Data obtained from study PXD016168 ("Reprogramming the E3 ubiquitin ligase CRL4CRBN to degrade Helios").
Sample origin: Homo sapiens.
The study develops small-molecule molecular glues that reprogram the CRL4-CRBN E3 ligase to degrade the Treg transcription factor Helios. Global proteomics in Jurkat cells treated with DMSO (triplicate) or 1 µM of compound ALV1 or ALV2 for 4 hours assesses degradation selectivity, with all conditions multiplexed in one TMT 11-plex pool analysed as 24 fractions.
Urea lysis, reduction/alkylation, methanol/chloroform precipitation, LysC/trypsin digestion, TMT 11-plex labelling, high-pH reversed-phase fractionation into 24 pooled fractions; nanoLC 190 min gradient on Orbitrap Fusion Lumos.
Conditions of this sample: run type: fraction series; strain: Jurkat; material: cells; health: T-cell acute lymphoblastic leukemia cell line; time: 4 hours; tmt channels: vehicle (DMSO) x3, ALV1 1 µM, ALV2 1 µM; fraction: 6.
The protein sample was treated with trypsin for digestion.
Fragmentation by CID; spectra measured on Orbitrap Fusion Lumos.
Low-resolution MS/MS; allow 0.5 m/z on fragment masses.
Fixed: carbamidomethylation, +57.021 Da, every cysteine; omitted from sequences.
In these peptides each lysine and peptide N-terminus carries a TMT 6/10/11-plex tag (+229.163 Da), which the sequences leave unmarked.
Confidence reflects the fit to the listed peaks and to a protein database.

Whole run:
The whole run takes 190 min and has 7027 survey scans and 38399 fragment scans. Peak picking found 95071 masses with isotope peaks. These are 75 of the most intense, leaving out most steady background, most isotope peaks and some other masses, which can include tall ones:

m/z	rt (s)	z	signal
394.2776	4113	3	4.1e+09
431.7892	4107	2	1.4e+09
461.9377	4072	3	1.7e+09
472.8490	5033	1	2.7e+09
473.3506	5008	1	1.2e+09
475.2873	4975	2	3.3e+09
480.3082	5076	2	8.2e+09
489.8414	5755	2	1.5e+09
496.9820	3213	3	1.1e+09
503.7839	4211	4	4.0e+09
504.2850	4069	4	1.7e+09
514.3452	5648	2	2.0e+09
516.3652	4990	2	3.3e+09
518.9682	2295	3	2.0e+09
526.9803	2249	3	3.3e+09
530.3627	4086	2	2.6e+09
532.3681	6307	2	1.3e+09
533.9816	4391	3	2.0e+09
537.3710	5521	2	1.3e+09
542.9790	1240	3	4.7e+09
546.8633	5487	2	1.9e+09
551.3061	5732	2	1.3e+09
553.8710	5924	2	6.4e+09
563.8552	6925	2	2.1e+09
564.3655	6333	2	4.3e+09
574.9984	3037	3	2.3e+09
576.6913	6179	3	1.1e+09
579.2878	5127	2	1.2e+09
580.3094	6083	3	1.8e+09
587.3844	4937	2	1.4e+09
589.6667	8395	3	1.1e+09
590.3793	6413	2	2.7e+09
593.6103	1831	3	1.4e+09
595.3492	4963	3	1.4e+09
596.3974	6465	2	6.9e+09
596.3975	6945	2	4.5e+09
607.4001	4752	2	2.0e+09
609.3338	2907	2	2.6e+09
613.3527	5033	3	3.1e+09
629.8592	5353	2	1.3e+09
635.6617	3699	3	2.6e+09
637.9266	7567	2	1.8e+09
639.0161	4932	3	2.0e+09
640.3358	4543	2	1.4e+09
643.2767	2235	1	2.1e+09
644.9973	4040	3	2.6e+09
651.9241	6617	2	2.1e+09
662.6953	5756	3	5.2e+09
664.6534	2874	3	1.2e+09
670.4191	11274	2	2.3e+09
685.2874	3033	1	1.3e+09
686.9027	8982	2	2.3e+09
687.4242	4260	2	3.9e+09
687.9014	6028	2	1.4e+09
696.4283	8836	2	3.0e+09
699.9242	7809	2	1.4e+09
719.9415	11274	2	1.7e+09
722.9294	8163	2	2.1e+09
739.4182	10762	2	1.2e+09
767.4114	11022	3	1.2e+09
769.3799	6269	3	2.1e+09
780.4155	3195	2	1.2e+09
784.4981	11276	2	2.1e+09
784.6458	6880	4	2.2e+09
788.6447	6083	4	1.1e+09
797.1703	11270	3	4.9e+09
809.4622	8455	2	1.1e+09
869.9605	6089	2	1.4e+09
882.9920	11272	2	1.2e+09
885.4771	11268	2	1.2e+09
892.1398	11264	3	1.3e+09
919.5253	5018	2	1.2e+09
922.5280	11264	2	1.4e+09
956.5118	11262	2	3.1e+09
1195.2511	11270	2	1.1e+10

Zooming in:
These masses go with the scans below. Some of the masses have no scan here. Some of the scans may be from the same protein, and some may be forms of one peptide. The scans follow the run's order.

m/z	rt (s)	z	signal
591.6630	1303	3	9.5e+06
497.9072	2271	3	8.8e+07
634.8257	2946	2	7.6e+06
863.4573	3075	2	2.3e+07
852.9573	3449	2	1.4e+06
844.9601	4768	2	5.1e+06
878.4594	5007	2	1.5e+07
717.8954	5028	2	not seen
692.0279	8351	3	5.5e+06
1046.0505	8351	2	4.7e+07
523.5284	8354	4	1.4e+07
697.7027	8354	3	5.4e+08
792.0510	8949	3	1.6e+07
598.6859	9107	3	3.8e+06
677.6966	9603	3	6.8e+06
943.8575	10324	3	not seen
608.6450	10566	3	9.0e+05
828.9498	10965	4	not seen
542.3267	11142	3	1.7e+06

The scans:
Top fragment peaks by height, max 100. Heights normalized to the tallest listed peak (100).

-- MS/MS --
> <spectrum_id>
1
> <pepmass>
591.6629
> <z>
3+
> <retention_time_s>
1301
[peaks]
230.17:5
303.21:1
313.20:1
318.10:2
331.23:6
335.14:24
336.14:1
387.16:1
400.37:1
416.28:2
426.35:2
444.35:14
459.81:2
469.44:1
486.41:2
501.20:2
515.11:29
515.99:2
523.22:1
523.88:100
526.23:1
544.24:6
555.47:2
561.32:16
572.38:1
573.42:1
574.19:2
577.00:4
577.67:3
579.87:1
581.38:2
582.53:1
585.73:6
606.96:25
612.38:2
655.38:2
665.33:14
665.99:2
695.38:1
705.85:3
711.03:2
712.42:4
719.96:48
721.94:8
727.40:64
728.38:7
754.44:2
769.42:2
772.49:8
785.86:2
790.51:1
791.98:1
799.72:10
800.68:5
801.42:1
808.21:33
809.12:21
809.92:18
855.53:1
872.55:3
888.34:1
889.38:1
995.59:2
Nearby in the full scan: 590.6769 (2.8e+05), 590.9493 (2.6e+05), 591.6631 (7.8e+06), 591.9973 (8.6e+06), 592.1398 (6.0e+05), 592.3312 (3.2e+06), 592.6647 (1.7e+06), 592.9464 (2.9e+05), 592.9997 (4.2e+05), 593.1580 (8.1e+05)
Peak labels: 335.14 [y2 +CR], 561.32 [y4 +PE], 523.88 [y6^2+ +QK], 665.33 [y9^2+ +PAD], 721.94 [y10^2+ +L], 331.23 [b1 +T], 444.35 [b2 +L], 612.38 [b4 +PA], 727.40 [b5 +D], 606.96 [b7^2+ +QK], 655.38 [b8^2+ +P], 719.96 [b9^2+ +E], 799.72 [b10^2+ +C], 544.24 [y4-NH3], 416.28 [a2], 515.11 [y6-H2O^2+ or y6-NH3^2+], 585.73 [parent-H2O^3+], 728.38 [b5 M+1]
Candidate peptides:
1. TLPADQKPECR [very high, 99%]
Source protein: Alpha-ketoglutarate-dependent dioxygenase FTO (FTO, Q9C0B1)

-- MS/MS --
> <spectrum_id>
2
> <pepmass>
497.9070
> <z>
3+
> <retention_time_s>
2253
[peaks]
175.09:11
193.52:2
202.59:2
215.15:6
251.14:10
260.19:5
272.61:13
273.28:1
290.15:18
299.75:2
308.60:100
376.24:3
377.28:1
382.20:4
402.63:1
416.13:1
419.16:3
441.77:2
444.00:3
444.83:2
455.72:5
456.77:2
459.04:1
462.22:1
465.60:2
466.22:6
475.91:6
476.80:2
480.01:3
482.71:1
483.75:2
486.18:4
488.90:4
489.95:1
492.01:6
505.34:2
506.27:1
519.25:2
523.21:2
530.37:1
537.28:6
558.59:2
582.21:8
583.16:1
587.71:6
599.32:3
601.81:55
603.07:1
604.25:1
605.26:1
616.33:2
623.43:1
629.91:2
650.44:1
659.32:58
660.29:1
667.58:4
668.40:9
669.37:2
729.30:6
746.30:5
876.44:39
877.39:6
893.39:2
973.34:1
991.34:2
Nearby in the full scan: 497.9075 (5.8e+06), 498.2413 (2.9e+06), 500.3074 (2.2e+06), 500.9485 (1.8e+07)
Peak labels: 175.09 [y1 +R], 290.15 [y2 +D], 419.16 [y3 +E], 582.21 [y4 +Y], 729.30 [y5 +F], 876.44 [y6 +F], 251.14 [b2^2+ +RD], 308.60 [b3^2+ +D], 382.20 [b4^2+ +F], 455.72 [b5^2+ +F], 537.28 [b6^2+ +Y], 601.81 [b7^2+ +E], 659.32 [b8^2+ +D], 599.32 [b3-NH3], 746.30 [b4-NH3], 893.39 [b5-NH3], 583.16 [y4 M+1], 877.39 [y6 M+1]
Candidate peptides:
1. RDDFFYEDR [very high, 99%]
Source protein: RNA-binding protein 7 (RBM7, Q9Y580)

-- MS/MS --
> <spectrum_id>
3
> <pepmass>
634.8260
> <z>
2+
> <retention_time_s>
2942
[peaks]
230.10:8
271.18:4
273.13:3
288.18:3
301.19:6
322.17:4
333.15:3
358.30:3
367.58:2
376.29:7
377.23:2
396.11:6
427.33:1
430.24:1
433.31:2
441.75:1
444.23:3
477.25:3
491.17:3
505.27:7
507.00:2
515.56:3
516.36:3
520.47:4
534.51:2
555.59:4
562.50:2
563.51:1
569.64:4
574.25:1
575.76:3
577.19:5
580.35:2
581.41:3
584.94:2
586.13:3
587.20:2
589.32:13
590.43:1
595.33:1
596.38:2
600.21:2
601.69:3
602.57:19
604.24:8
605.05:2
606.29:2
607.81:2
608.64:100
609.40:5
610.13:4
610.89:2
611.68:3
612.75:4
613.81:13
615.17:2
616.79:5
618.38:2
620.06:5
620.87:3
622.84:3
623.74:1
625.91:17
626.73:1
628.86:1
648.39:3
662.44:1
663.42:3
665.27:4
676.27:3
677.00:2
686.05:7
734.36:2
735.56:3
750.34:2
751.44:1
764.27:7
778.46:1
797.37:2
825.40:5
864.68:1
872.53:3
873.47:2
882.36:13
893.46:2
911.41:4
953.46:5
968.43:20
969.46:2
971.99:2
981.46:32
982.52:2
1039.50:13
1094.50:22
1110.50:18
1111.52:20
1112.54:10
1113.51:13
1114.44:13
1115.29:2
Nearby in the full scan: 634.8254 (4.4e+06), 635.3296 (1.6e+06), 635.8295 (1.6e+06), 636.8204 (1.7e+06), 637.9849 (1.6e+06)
Peak labels: 288.18 [y2 +IR], 444.23 [y4 +GV], 604.24 [y5 +C], 764.27 [y6 +C], 911.41 [y7 +F], 968.43 [y8 +G], 301.19 [b1 +A], 358.30 [b2 +G], 505.27 [b3 +F], 665.27 [b4 +C], 825.40 [b5 +C], 882.36 [b6 +G], 981.46 [b7 +V], 1094.50 [b8 +I], 271.18 [y2-NH3], 273.13 [a1], 477.25 [a3], 797.37 [a5], 953.46 [a7], 625.91 [parent-H2O^2+], 605.05 [y5 M+1], 969.46 [y8 M+1], 982.52 [b7 M+1]
Candidate peptides:
1. AGFCCGVIR [very high, 99%]
Source protein: Leucine-rich repeat and WD repeat-containing protein 1 (LRWD1, Q9UFC0)

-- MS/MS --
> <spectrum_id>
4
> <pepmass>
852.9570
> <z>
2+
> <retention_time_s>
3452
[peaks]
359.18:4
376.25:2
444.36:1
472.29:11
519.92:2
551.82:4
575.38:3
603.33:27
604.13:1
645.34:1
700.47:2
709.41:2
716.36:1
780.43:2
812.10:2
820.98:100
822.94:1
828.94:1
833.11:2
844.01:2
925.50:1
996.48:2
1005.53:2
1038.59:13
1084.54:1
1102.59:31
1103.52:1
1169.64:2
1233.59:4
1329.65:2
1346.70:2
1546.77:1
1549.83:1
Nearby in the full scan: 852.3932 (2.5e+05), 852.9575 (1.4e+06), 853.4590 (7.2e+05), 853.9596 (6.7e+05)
Peak labels: 376.25 [y1 +K], 709.41 [y4 +GM[+15.9949]E], 1102.59 [y8], 551.82 [y8^2+], 1233.59 [y9 +M], 359.18 [b1 +E], 472.29 [b2 +L], 603.33 [b3 +M], 925.50 [b6 +PPQ], 575.38 [a3], 1103.52 [y8 M+1]
Candidate peptides:
1. ELMPPQAGM[+15.9949]EK [very high, 99%]
Source protein: Deubiquitinating protein VCPIP1 (VCPIP1, Q96JH7)

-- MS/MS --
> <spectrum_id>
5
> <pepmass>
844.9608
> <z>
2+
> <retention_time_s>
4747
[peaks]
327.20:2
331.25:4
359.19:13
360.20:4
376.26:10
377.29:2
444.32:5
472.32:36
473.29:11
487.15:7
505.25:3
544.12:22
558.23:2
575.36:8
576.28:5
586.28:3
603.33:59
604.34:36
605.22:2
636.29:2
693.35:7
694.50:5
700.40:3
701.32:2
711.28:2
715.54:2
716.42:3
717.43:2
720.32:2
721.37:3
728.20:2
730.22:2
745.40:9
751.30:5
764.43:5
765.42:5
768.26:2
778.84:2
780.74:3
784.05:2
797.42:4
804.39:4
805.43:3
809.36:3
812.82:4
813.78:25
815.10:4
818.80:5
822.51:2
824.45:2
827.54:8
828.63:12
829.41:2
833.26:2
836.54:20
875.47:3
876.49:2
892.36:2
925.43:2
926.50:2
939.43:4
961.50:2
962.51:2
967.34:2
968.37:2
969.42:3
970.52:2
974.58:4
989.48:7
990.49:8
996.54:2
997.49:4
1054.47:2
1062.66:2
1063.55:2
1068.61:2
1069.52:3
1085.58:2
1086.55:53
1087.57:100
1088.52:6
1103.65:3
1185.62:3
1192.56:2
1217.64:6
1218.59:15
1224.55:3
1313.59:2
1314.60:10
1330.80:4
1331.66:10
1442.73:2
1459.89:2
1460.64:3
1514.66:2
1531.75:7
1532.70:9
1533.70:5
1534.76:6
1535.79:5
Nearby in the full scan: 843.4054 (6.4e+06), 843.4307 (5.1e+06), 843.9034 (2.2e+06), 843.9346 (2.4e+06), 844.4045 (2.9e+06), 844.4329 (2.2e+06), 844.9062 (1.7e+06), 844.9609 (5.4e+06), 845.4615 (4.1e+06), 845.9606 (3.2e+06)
Compared with scan 4, this peptide measures about 15.99 Da lighter. The peaks in common include that scan's b1, b2, b3, b6 and y1. Moved by the same mass, divided by the ion's charge: scan 4's y4 to 693.35, y8 to 1086.55, y8^2+ to 544.12, y9 to 1217.64.
Peak labels: 376.26 [y1 +K], 505.25 [y2 +E], 636.29 [y3 +M], 693.35 [y4 +G], 764.43 [y5 +A], 892.36 [y6 +Q], 989.48 [y7 +P], 1086.55 [y8 +P], 544.12 [y8^2+], 1217.64 [y9 +M], 1330.80 [y10 +L], 359.19 [b1 +E], 472.32 [b2 +L], 603.33 [b3 +M], 700.40 [b4 +P], 797.42 [b5 +P], 925.43 [b6 +Q], 996.54 [b7 +A], 1313.59 [b10 +GME], 875.47 [y6-NH3], 1069.52 [y8-NH3], 331.25 [a1], 444.32 [a2], 575.36 [a3], 360.20 [b1 M+1], 377.29 [y1 M+1], 473.29 [b2 M+1], 876.49 [y6-NH3 M+1]
Candidate peptides:
1. ELMPPQAGMEK [very high, 99%]
Source protein: Deubiquitinating protein VCPIP1 (VCPIP1, Q96JH7)

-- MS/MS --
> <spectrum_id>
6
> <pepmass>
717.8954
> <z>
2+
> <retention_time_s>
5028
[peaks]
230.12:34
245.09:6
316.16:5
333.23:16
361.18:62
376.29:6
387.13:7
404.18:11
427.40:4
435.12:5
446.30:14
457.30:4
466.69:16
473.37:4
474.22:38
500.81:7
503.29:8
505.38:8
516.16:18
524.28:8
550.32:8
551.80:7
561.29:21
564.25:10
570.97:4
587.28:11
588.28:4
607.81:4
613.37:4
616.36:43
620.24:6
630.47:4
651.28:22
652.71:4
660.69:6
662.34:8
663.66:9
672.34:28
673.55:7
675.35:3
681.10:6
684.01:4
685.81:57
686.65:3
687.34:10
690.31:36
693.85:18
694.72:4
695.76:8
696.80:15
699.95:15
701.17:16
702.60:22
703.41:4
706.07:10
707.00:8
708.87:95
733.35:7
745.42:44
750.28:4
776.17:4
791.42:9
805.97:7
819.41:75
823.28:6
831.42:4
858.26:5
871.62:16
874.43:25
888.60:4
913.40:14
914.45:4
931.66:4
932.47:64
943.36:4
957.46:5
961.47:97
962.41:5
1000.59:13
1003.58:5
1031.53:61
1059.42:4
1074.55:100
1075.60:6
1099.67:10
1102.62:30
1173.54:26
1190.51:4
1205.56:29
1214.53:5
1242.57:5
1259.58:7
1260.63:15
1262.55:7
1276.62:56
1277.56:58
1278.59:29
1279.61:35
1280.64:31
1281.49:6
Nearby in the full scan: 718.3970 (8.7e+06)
Peak labels: 404.18 [y4], 503.29 [y5 +V], 616.36 [y6 +L], 745.42 [y7 +E], 874.43 [y8 +E], 961.47 [y9 +S], 1074.55 [y10 +I], 361.18 [b1 +M], 474.22 [b2 +I], 561.29 [b3 +S], 690.31 [b4 +E], 819.41 [b5 +E], 932.47 [b6 +L], 1031.53 [b7 +V], 1102.62 [b8 +A], 1173.54 [b9 +A], 1260.63 [b10 +S], 245.09 [y2-NH3], 316.16 [y3-NH3], 387.13 [y4-NH3], 943.36 [y9-H2O], 672.34 [b4-H2O], 1242.57 [b10-H2O], 446.30 [a2], 662.34 [a4], 791.42 [a5], 1003.58 [a7], 333.23 [a1 or y3], 708.87 [parent-H2O^2+], 962.41 [y9 M+1], 1075.60 [y10 M+1]
Candidate peptides:
1. MISEELVAASR [very high, 99%]
Source protein: Leucine-rich repeat and WD repeat-containing protein 1 (LRWD1, Q9UFC0)

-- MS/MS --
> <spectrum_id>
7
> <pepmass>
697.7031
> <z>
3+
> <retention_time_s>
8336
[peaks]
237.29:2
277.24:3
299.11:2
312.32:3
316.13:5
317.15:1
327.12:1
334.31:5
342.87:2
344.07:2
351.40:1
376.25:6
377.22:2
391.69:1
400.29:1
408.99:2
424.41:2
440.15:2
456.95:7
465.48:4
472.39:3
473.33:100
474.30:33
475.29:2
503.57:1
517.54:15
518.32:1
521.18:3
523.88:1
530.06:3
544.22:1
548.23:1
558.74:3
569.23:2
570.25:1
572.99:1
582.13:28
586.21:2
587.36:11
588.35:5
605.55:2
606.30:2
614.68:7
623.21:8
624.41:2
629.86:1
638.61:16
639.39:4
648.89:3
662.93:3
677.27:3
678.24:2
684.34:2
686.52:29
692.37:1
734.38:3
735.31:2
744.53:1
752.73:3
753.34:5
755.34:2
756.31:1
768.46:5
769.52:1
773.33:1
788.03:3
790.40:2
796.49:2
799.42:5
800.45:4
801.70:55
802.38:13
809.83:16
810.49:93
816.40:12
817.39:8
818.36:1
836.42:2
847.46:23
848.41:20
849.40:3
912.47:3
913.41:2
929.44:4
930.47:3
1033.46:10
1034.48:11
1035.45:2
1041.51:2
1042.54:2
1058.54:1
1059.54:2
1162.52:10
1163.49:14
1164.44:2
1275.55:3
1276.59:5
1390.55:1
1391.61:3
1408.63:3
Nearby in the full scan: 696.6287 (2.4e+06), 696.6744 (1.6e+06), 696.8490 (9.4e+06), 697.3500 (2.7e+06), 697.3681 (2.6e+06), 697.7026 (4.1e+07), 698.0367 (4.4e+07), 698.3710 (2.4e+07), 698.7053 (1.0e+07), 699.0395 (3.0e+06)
Peak labels: 376.25 [y1 +K], 473.33 [y2 +P], 587.36 [y3 +N], 816.40 [y5 +DN], 929.44 [y6 +I], 1058.54 [y7 +E], 677.27 [b4], 734.38 [b5 +G], 847.46 [b6 +L], 1033.46 [b7 +W], 517.54 [b7^2+], 1162.52 [b8 +E], 582.13 [b8^2+], 1275.55 [b9 +I], 638.61 [b9^2+], 809.83 [b12^2+ +DNN], 799.42 [y5-NH3], 912.47 [y6-NH3], 377.22 [y1 M+1], 474.30 [y2 M+1], 588.35 [y3 M+1], 913.41 [y6-NH3 M+1], 930.47 [y6 M+1]
Candidate peptides:
1. GFNEGLWEIDNNPK [very high, 99%]
Source protein: PC4 and SFRS1-interacting protein (PSIP1, O75475)

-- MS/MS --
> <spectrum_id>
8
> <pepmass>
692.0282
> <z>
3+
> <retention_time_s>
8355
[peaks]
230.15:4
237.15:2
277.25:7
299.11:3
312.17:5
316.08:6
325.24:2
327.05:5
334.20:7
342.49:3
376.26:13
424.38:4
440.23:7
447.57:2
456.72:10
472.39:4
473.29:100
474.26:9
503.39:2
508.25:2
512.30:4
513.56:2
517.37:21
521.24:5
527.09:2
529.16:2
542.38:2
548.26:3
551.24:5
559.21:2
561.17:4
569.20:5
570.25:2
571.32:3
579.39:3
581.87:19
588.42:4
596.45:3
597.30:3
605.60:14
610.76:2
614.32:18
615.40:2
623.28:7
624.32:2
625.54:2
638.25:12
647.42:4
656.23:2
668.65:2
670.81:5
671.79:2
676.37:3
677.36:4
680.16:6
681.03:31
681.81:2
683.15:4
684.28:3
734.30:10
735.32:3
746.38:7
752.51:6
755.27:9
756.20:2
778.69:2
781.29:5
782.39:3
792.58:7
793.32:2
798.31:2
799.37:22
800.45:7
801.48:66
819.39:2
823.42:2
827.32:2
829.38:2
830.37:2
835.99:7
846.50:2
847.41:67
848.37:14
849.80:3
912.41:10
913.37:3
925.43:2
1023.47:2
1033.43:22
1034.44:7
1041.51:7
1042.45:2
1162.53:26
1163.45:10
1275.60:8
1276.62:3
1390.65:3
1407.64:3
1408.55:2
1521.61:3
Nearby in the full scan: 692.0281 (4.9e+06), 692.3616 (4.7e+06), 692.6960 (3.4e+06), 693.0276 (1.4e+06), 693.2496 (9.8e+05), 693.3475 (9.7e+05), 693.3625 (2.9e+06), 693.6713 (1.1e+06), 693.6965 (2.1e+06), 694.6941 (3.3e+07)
Peak labels: 376.26 [y1 +K], 473.29 [y2 +P], 799.37 [y5 +DNN[-17.0265]], 912.41 [y6 +I], 456.72 [y6^2+], 1041.51 [y7 +E], 521.24 [y7^2+], 614.32 [y8^2+ +W], 670.81 [y9^2+ +L], 548.26 [b3 +GFN], 677.36 [b4 +E], 734.30 [b5 +G], 847.41 [b6 +L], 1033.43 [b7 +W], 517.37 [b7^2+], 1162.53 [b8 +E], 581.87 [b8^2+], 1275.60 [b9 +I], 638.25 [b9^2+], 1390.65 [b10 +D], 801.48 [b12^2+ +NN[-17.0265]], 829.38 [b6-H2O], 605.60 [y8-H2O^2+ or y8-NH3^2+], 755.27 [y11-NH3^2+ or y11-H2O^2+], 474.26 [y2 M+1], 735.32 [b5 M+1], 800.45 [y5 M+1], 848.37 [b6 M+1], 913.37 [y6 M+1], 1034.44 [b7 M+1], 1042.45 [y7 M+1], 1163.45 [b8 M+1], 1276.62 [b9 M+1]
Candidate peptides:
1. GFNEGLWEIDNN[-17.0265]PK [low, 45%]
2. GFNEGLWEIDN[-17.0265]NPK [very low, 25%]
Source protein: PC4 and SFRS1-interacting protein (PSIP1, O75475), if the peptide is right

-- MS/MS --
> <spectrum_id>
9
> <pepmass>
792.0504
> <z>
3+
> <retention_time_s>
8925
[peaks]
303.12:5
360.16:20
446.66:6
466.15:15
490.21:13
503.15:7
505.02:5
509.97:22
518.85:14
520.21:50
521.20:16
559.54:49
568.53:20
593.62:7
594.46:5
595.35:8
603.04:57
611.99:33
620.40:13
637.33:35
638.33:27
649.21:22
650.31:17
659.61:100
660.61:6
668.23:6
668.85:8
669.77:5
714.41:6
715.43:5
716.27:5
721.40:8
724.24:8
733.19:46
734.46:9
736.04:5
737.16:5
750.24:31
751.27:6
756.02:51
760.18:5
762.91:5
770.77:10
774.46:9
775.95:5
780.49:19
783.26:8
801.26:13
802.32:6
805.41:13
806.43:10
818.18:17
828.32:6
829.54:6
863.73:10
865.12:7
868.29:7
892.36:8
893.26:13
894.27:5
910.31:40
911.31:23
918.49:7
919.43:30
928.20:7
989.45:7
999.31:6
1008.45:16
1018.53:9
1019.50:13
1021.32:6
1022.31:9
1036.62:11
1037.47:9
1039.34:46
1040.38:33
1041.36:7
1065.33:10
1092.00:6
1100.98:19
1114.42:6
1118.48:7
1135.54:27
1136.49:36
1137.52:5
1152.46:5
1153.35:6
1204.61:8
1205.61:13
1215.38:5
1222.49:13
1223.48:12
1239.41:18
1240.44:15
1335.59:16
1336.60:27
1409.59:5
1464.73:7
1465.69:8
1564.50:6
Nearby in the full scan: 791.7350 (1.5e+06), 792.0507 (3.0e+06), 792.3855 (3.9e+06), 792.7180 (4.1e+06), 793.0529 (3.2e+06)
Peak labels: 303.12 [y2 +QR], 360.16 [y3 +G], 520.21 [y4 +C], 649.21 [y5 +E], 750.24 [y6 +T], 910.31 [y7 +C], 1039.34 [y8 +E], 1152.46 [y9 +I], 1239.41 [y10 +S], 620.40 [y10^2+], 490.21 [b2 +LF], 637.33 [b3 +F], 734.46 [b4 +P], 805.41 [b5 +A], 518.85 [b8^2+ +SGS], 1135.54 [b9 +V], 568.53 [b9^2+], 611.99 [b10^2+ +S], 1335.59 [b11 +I], 668.85 [b11^2+], 1464.73 [b12 +E], 863.73 [b14^2+ +CT], 1100.98 [b18^2+], 503.15 [y4-NH3], 893.26 [y7-NH3], 1021.32 [y8-H2O], 1022.31 [y8-NH3], 1018.53 [b8-H2O], 559.54 [b9-H2O^2+], 1204.61 [b10-H2O], 603.04 [b10-H2O^2+], 659.61 [b11-H2O^2+], 733.19 [b12^2+ or y6-NH3], 892.36 [b6 or y7-H2O], 1008.45 [b16^2+ or a8], 1036.62 [b17^2+ or b8], 1222.49 [b10 or y10-NH3], 521.20 [y4 M+1], 751.27 [y6 M+1], 894.27 [y7-NH3 M+1], 911.31 [y7 M+1], 1040.38 [y8 M+1], 1240.44 [y10 M+1]
Candidate peptides:
1. LFFPASGSVSIECTECGQR [very high, 99%]
Source protein: Deubiquitinating protein VCPIP1 (VCPIP1, Q96JH7)

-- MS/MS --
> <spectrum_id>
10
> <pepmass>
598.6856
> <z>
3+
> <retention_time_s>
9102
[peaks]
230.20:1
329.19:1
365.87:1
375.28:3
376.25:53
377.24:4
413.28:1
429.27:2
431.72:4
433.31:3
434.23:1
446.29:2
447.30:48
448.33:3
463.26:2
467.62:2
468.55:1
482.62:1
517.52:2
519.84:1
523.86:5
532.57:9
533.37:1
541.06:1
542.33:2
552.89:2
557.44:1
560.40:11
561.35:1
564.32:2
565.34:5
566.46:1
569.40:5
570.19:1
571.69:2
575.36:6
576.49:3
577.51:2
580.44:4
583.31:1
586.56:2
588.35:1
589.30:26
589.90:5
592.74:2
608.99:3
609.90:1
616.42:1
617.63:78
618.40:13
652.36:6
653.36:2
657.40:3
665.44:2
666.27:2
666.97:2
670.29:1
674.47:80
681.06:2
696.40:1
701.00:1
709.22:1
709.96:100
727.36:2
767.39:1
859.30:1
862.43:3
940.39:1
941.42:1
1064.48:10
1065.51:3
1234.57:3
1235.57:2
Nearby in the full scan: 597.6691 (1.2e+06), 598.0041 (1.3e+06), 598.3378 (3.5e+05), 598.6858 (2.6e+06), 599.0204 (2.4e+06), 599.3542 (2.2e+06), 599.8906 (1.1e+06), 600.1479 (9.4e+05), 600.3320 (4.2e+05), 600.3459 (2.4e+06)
Peak labels: 376.25 [y1 +K], 447.30 [y2 +A], 560.40 [y3 +L], 565.34 [b3 +STF], 652.36 [b4 +S], 862.43 [b6 +PI], 431.72 [b6^2+], 1064.48 [b8 +SD], 532.57 [b8^2+], 589.30 [b9^2+ +I], 1234.57 [b10 +G], 674.47 [b11^2+ +L], 709.96 [b12^2+ +A], 429.27 [y2-H2O], 580.44 [b9-H2O^2+], 608.99 [b10-H2O^2+], 665.44 [b11-H2O^2+], 617.63 [b10^2+ or y4], 377.24 [y1 M+1], 448.33 [y2 M+1], 561.35 [y3 M+1], 566.46 [b3 M+1], 653.36 [b4 M+1], 1065.51 [b8 M+1], 1235.57 [b10 M+1]
Candidate peptides:
1. STFSPISDIGLAK [very high, 99%]
Source protein: Histone-lysine N-methyltransferase, H3 lysine-79 specific (DOT1L, Q8TEK3)

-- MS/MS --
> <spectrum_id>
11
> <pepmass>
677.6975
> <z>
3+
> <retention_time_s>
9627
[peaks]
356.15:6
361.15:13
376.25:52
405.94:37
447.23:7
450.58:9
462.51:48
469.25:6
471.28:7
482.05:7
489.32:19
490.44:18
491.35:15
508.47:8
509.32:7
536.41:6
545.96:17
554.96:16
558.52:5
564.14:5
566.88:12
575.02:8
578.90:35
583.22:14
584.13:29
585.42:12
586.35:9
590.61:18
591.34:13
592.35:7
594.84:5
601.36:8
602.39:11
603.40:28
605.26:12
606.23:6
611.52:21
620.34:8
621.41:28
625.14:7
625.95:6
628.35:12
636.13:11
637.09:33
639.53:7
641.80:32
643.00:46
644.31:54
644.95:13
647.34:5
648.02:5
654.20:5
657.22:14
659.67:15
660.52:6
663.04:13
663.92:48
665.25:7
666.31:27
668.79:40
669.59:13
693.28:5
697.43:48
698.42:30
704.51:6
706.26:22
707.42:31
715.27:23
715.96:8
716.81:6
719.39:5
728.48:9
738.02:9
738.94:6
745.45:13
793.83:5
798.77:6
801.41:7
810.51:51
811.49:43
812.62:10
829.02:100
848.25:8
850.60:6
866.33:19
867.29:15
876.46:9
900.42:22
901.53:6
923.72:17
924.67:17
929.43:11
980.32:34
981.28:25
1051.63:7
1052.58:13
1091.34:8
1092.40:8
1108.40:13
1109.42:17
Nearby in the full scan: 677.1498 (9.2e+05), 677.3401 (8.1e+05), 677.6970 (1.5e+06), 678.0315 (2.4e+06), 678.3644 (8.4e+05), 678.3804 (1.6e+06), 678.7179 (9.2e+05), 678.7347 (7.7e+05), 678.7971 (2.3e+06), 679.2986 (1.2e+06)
Peak labels: 361.15 [y3 +GER], 605.26 [y5 +DE], 706.26 [y6 +T], 866.33 [y7 +C], 980.32 [y8 +N], 1108.40 [y9 +Q], 554.96 [y9^2+], 611.52 [y10^2+ +L], 471.28 [b2 +QL], 697.43 [b4 +LI], 810.51 [b5 +L], 923.72 [b6 +L], 1051.63 [b7 +Q], 929.43 [b14^2+], 848.25 [y7-H2O], 1091.34 [y9-NH3], 606.23 [y5 M+1], 981.28 [y8 M+1]
Candidate peptides:
1. QLLILLQNCTDEGER [very high, 99%]
Source protein: Ribonuclease P/MRP protein subunit POP5 (POP5, Q969H6)

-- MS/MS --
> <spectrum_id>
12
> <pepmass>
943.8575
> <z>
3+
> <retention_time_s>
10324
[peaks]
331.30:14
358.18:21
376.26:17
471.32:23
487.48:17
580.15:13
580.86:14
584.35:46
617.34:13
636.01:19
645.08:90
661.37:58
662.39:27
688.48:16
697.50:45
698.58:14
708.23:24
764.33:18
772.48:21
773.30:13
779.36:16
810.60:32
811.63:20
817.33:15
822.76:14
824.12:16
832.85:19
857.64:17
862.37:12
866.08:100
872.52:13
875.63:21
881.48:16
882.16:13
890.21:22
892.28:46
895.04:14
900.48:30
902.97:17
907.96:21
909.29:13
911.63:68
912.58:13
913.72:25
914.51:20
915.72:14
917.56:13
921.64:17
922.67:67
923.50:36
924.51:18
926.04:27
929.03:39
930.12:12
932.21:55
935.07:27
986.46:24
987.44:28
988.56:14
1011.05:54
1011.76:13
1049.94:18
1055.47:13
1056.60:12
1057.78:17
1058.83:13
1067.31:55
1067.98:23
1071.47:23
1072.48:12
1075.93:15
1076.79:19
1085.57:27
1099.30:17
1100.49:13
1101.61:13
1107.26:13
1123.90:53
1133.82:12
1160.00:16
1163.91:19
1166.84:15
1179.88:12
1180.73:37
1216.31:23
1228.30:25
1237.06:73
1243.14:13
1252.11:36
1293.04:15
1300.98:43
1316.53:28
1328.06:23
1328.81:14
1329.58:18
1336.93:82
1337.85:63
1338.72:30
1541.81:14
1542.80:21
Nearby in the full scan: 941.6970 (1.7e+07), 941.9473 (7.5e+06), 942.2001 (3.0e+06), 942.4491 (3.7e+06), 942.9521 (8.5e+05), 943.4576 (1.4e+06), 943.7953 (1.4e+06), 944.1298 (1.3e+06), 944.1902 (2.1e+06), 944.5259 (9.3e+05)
Relative to scan 11, this peptide measures about 798.48 Da heavier. Recurring here: that scan's b2, b4, b5 and b14^2+.
Peak labels: 376.26 [y1 +K], 617.34 [y3 +IQ], 688.48 [y4 +A], 817.33 [y5 +E], 645.08 [y9^2+], 832.85 [y12^2+ +CTD], 890.21 [y13^2+ +N], 1067.31 [y16^2+ +LLQ], 1123.90 [y17^2+ +I], 1237.06 [y19^2+ +LL], 358.18 [b1 +Q], 471.32 [b2 +L], 584.35 [b3 +L], 697.50 [b4 +I], 810.60 [b5 +L], 1541.81 [b11], 929.03 [b14^2+ +EGE], 1071.47 [b16^2+ +RE], 1107.26 [b17^2+ +A], 1163.91 [b18^2+ +I], 1085.57 [y7-NH3], 698.58 [b4 M+1], 811.63 [b5 M+1]
Candidate peptides:
1. QLLILLQNCTDEGEREAIQK [very high, 99%]
Source protein: Ribonuclease P/MRP protein subunit POP5 (POP5, Q969H6)

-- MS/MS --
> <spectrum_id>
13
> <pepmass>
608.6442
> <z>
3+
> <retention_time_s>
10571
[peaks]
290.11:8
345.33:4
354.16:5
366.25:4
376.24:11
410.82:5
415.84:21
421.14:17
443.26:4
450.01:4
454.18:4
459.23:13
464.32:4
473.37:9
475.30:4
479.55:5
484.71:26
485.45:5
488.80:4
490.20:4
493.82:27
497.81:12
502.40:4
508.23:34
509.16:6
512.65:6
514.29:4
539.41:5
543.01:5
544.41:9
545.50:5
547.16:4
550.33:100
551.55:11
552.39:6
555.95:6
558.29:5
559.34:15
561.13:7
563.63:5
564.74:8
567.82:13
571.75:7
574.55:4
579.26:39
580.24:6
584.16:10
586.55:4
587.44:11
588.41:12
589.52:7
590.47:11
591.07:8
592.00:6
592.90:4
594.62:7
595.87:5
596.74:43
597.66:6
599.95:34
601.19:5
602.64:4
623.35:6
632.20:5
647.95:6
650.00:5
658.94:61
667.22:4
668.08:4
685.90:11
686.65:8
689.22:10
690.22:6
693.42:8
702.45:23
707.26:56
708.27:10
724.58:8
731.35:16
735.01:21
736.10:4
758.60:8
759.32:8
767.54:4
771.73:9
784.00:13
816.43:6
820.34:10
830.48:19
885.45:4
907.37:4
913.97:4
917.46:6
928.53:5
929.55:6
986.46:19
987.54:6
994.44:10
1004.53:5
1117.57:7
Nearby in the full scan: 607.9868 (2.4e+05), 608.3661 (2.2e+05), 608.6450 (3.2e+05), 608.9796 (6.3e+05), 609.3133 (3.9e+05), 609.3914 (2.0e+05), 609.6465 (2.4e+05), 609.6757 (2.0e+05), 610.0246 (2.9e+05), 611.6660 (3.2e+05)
Peak labels: 290.11 [y2 +DR], 421.14 [y3 +M], 508.23 [y4 +S], 579.26 [y5 +A], 707.26 [y6 +Q], 820.34 [y7 +I], 907.37 [y8 +S], 994.44 [y9 +S], 497.81 [y9^2+], 731.35 [b4], 830.48 [b5 +V], 917.46 [b6 +S], 459.23 [b6^2+], 1004.53 [b7 +S], 1117.57 [b8 +I], 559.34 [b8^2+], 658.94 [b10^2+ +QA], 702.45 [b11^2+ +S], 490.20 [y4-H2O], 689.22 [y6-H2O], 986.46 [b7-H2O], 493.82 [b7-H2O^2+], 550.33 [b8-H2O^2+], 443.26 [a2], 509.16 [y4 M+1], 580.24 [y5 M+1], 708.27 [y6 M+1], 987.54 [b7-H2O M+1]
Candidate peptides:
1. LQEMVSSIQASMDR [very high, 99%]
Source protein: Deubiquitinating protein VCPIP1 (VCPIP1, Q96JH7)

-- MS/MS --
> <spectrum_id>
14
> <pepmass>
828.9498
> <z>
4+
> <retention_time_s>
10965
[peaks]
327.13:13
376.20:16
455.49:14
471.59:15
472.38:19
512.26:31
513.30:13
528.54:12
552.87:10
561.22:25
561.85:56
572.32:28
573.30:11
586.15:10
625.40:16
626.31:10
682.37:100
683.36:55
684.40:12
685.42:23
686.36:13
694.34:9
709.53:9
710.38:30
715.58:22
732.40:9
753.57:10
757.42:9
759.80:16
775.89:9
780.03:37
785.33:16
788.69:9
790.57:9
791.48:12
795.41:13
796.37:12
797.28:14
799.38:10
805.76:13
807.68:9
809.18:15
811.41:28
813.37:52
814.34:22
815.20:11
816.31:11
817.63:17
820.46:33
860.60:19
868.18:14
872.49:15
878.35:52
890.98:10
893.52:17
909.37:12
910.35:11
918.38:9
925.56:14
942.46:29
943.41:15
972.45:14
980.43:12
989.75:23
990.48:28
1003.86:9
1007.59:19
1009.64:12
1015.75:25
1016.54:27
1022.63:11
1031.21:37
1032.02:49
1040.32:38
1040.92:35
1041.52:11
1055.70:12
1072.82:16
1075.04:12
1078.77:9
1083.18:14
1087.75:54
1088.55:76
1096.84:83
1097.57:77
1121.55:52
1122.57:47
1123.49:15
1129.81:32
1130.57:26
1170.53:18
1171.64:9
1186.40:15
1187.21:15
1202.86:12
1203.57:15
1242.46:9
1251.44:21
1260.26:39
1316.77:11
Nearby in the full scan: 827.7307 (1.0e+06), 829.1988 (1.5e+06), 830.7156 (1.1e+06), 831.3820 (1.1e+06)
Peak labels: 512.26 [y4], 625.40 [y5 +L], 682.37 [y6 +G], 795.41 [y7 +L], 1121.55 [y10 +PDN], 972.45 [y17^2+], 1015.75 [y18^2+ +S], 1129.81 [y20^2+ +DL], 572.32 [b3 +LTQ], 685.42 [b4 +L], 813.37 [b5 +Q], 942.46 [b6 +E], 1170.53 [b8 +LD], 989.75 [b15^2+], 1040.32 [b16^2+ +T], 1096.84 [b17^2+ +L], 1202.86 [b19^2+ +PD], 1031.21 [b16-H2O^2+], 1087.75 [b17-H2O^2+], 513.30 [y4 M+1], 573.30 [b3 M+1], 683.36 [y6 M+1], 686.36 [b4 M+1], 814.34 [b5 M+1], 943.41 [b6 M+1], 1171.64 [b8 M+1]
Candidate peptides:
1. LTQLQELDLSNNHLETLPDNLGLSHLR [very high, 99%]
Source protein: Leucine-rich repeat and WD repeat-containing protein 1 (LRWD1, Q9UFC0)

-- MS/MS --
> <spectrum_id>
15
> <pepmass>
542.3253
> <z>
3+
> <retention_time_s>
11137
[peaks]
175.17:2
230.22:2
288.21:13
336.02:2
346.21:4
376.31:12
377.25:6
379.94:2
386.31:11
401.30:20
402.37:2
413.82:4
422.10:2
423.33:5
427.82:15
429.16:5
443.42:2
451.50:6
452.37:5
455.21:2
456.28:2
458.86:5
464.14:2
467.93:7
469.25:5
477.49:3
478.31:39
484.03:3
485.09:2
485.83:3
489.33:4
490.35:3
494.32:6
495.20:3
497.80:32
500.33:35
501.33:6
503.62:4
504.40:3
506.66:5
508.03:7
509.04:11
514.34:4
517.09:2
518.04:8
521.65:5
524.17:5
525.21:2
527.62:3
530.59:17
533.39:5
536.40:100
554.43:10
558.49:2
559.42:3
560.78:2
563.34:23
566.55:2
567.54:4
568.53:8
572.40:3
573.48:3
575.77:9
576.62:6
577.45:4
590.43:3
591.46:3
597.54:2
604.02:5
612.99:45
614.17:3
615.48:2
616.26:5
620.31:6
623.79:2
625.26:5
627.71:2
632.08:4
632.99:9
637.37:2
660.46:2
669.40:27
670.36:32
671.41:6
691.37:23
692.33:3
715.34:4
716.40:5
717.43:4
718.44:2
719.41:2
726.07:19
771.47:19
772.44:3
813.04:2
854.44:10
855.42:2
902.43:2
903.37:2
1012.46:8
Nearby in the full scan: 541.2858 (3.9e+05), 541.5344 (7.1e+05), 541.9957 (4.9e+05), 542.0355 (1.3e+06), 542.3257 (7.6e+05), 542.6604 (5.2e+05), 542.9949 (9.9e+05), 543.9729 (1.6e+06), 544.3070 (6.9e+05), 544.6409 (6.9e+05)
Peak labels: 175.17 [y1 +R], 288.21 [y2 +L], 401.30 [y3 +L], 500.33 [y4 +V], 670.36 [y6 +GI], 771.47 [y7 +T], 386.31 [y7^2+], 620.31 [b3 +YLN], 691.37 [b4 +A], 854.44 [b5 +Y], 427.82 [b5^2+], 1012.46 [b7 +TG], 563.34 [b8^2+ +I], 612.99 [b9^2+ +V], 669.40 [b10^2+ +L], 726.07 [b11^2+ +L], 497.80 [b7-H2O^2+], 554.43 [b8-H2O^2+], 478.31 [a2 or b6^2+], 536.40 [parent-H2O^3+], 402.37 [y3 M+1], 501.33 [y4 M+1], 671.41 [y6 M+1], 692.33 [b4 M+1], 772.44 [y7 M+1], 855.42 [b5 M+1]
Candidate peptides:
1. YLNAYTGIVLLR [very high, 99%]
Source protein: Ribonuclease P/MRP protein subunit POP5 (POP5, Q969H6)

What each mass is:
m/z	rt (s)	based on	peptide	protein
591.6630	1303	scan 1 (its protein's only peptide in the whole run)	TLPADQKPECR	FTO (rests on one peptide)
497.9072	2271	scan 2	RDDFFYEDR	RBM7
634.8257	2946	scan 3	AGFCCGVIR	LRWD1
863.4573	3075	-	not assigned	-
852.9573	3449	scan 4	ELMPPQAGM[+15.9949]EK	VCPIP1
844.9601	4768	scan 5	ELMPPQAGMEK	VCPIP1
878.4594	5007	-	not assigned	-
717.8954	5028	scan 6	MISEELVAASR	LRWD1
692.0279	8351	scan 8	GFNEGLWEIDNN[-17.0265]PK (only a guess)	PSIP1, if the peptide is right
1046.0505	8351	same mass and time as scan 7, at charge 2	GFNEGLWEIDNNPK	PSIP1
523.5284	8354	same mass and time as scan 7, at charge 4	GFNEGLWEIDNNPK	PSIP1
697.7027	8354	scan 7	GFNEGLWEIDNNPK	PSIP1
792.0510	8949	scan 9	LFFPASGSVSIECTECGQR	VCPIP1
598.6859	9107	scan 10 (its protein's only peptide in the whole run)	STFSPISDIGLAK	DOT1L (rests on one peptide)
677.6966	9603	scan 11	QLLILLQNCTDEGER	POP5
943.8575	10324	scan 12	QLLILLQNCTDEGEREAIQK	POP5
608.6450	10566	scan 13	LQEMVSSIQASMDR	VCPIP1
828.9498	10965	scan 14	LTQLQELDLSNNHLETLPDNLGLSHLR	LRWD1
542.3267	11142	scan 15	YLNAYTGIVLLR	POP5

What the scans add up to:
- Scans 3, 6 and 14: 3 peptides of Leucine-rich repeat and WD repeat-containing protein 1 (LRWD1, Q9UFC0). These scans cover residues 46-72, 194-204 and 381-389 of its 647 residues.
- Scans 4, 5, 9 and 13: 3 peptides of Deubiquitinating protein VCPIP1 (VCPIP1, Q96JH7). These scans cover residues 58-76, 825-835 and 1109-1122 of its 1222 residues.
- Scans 11, 12 and 15: 3 peptides of Ribonuclease P/MRP protein subunit POP5 (POP5, Q969H6). These scans cover residues 57-68 and 121-140 of its 163 residues.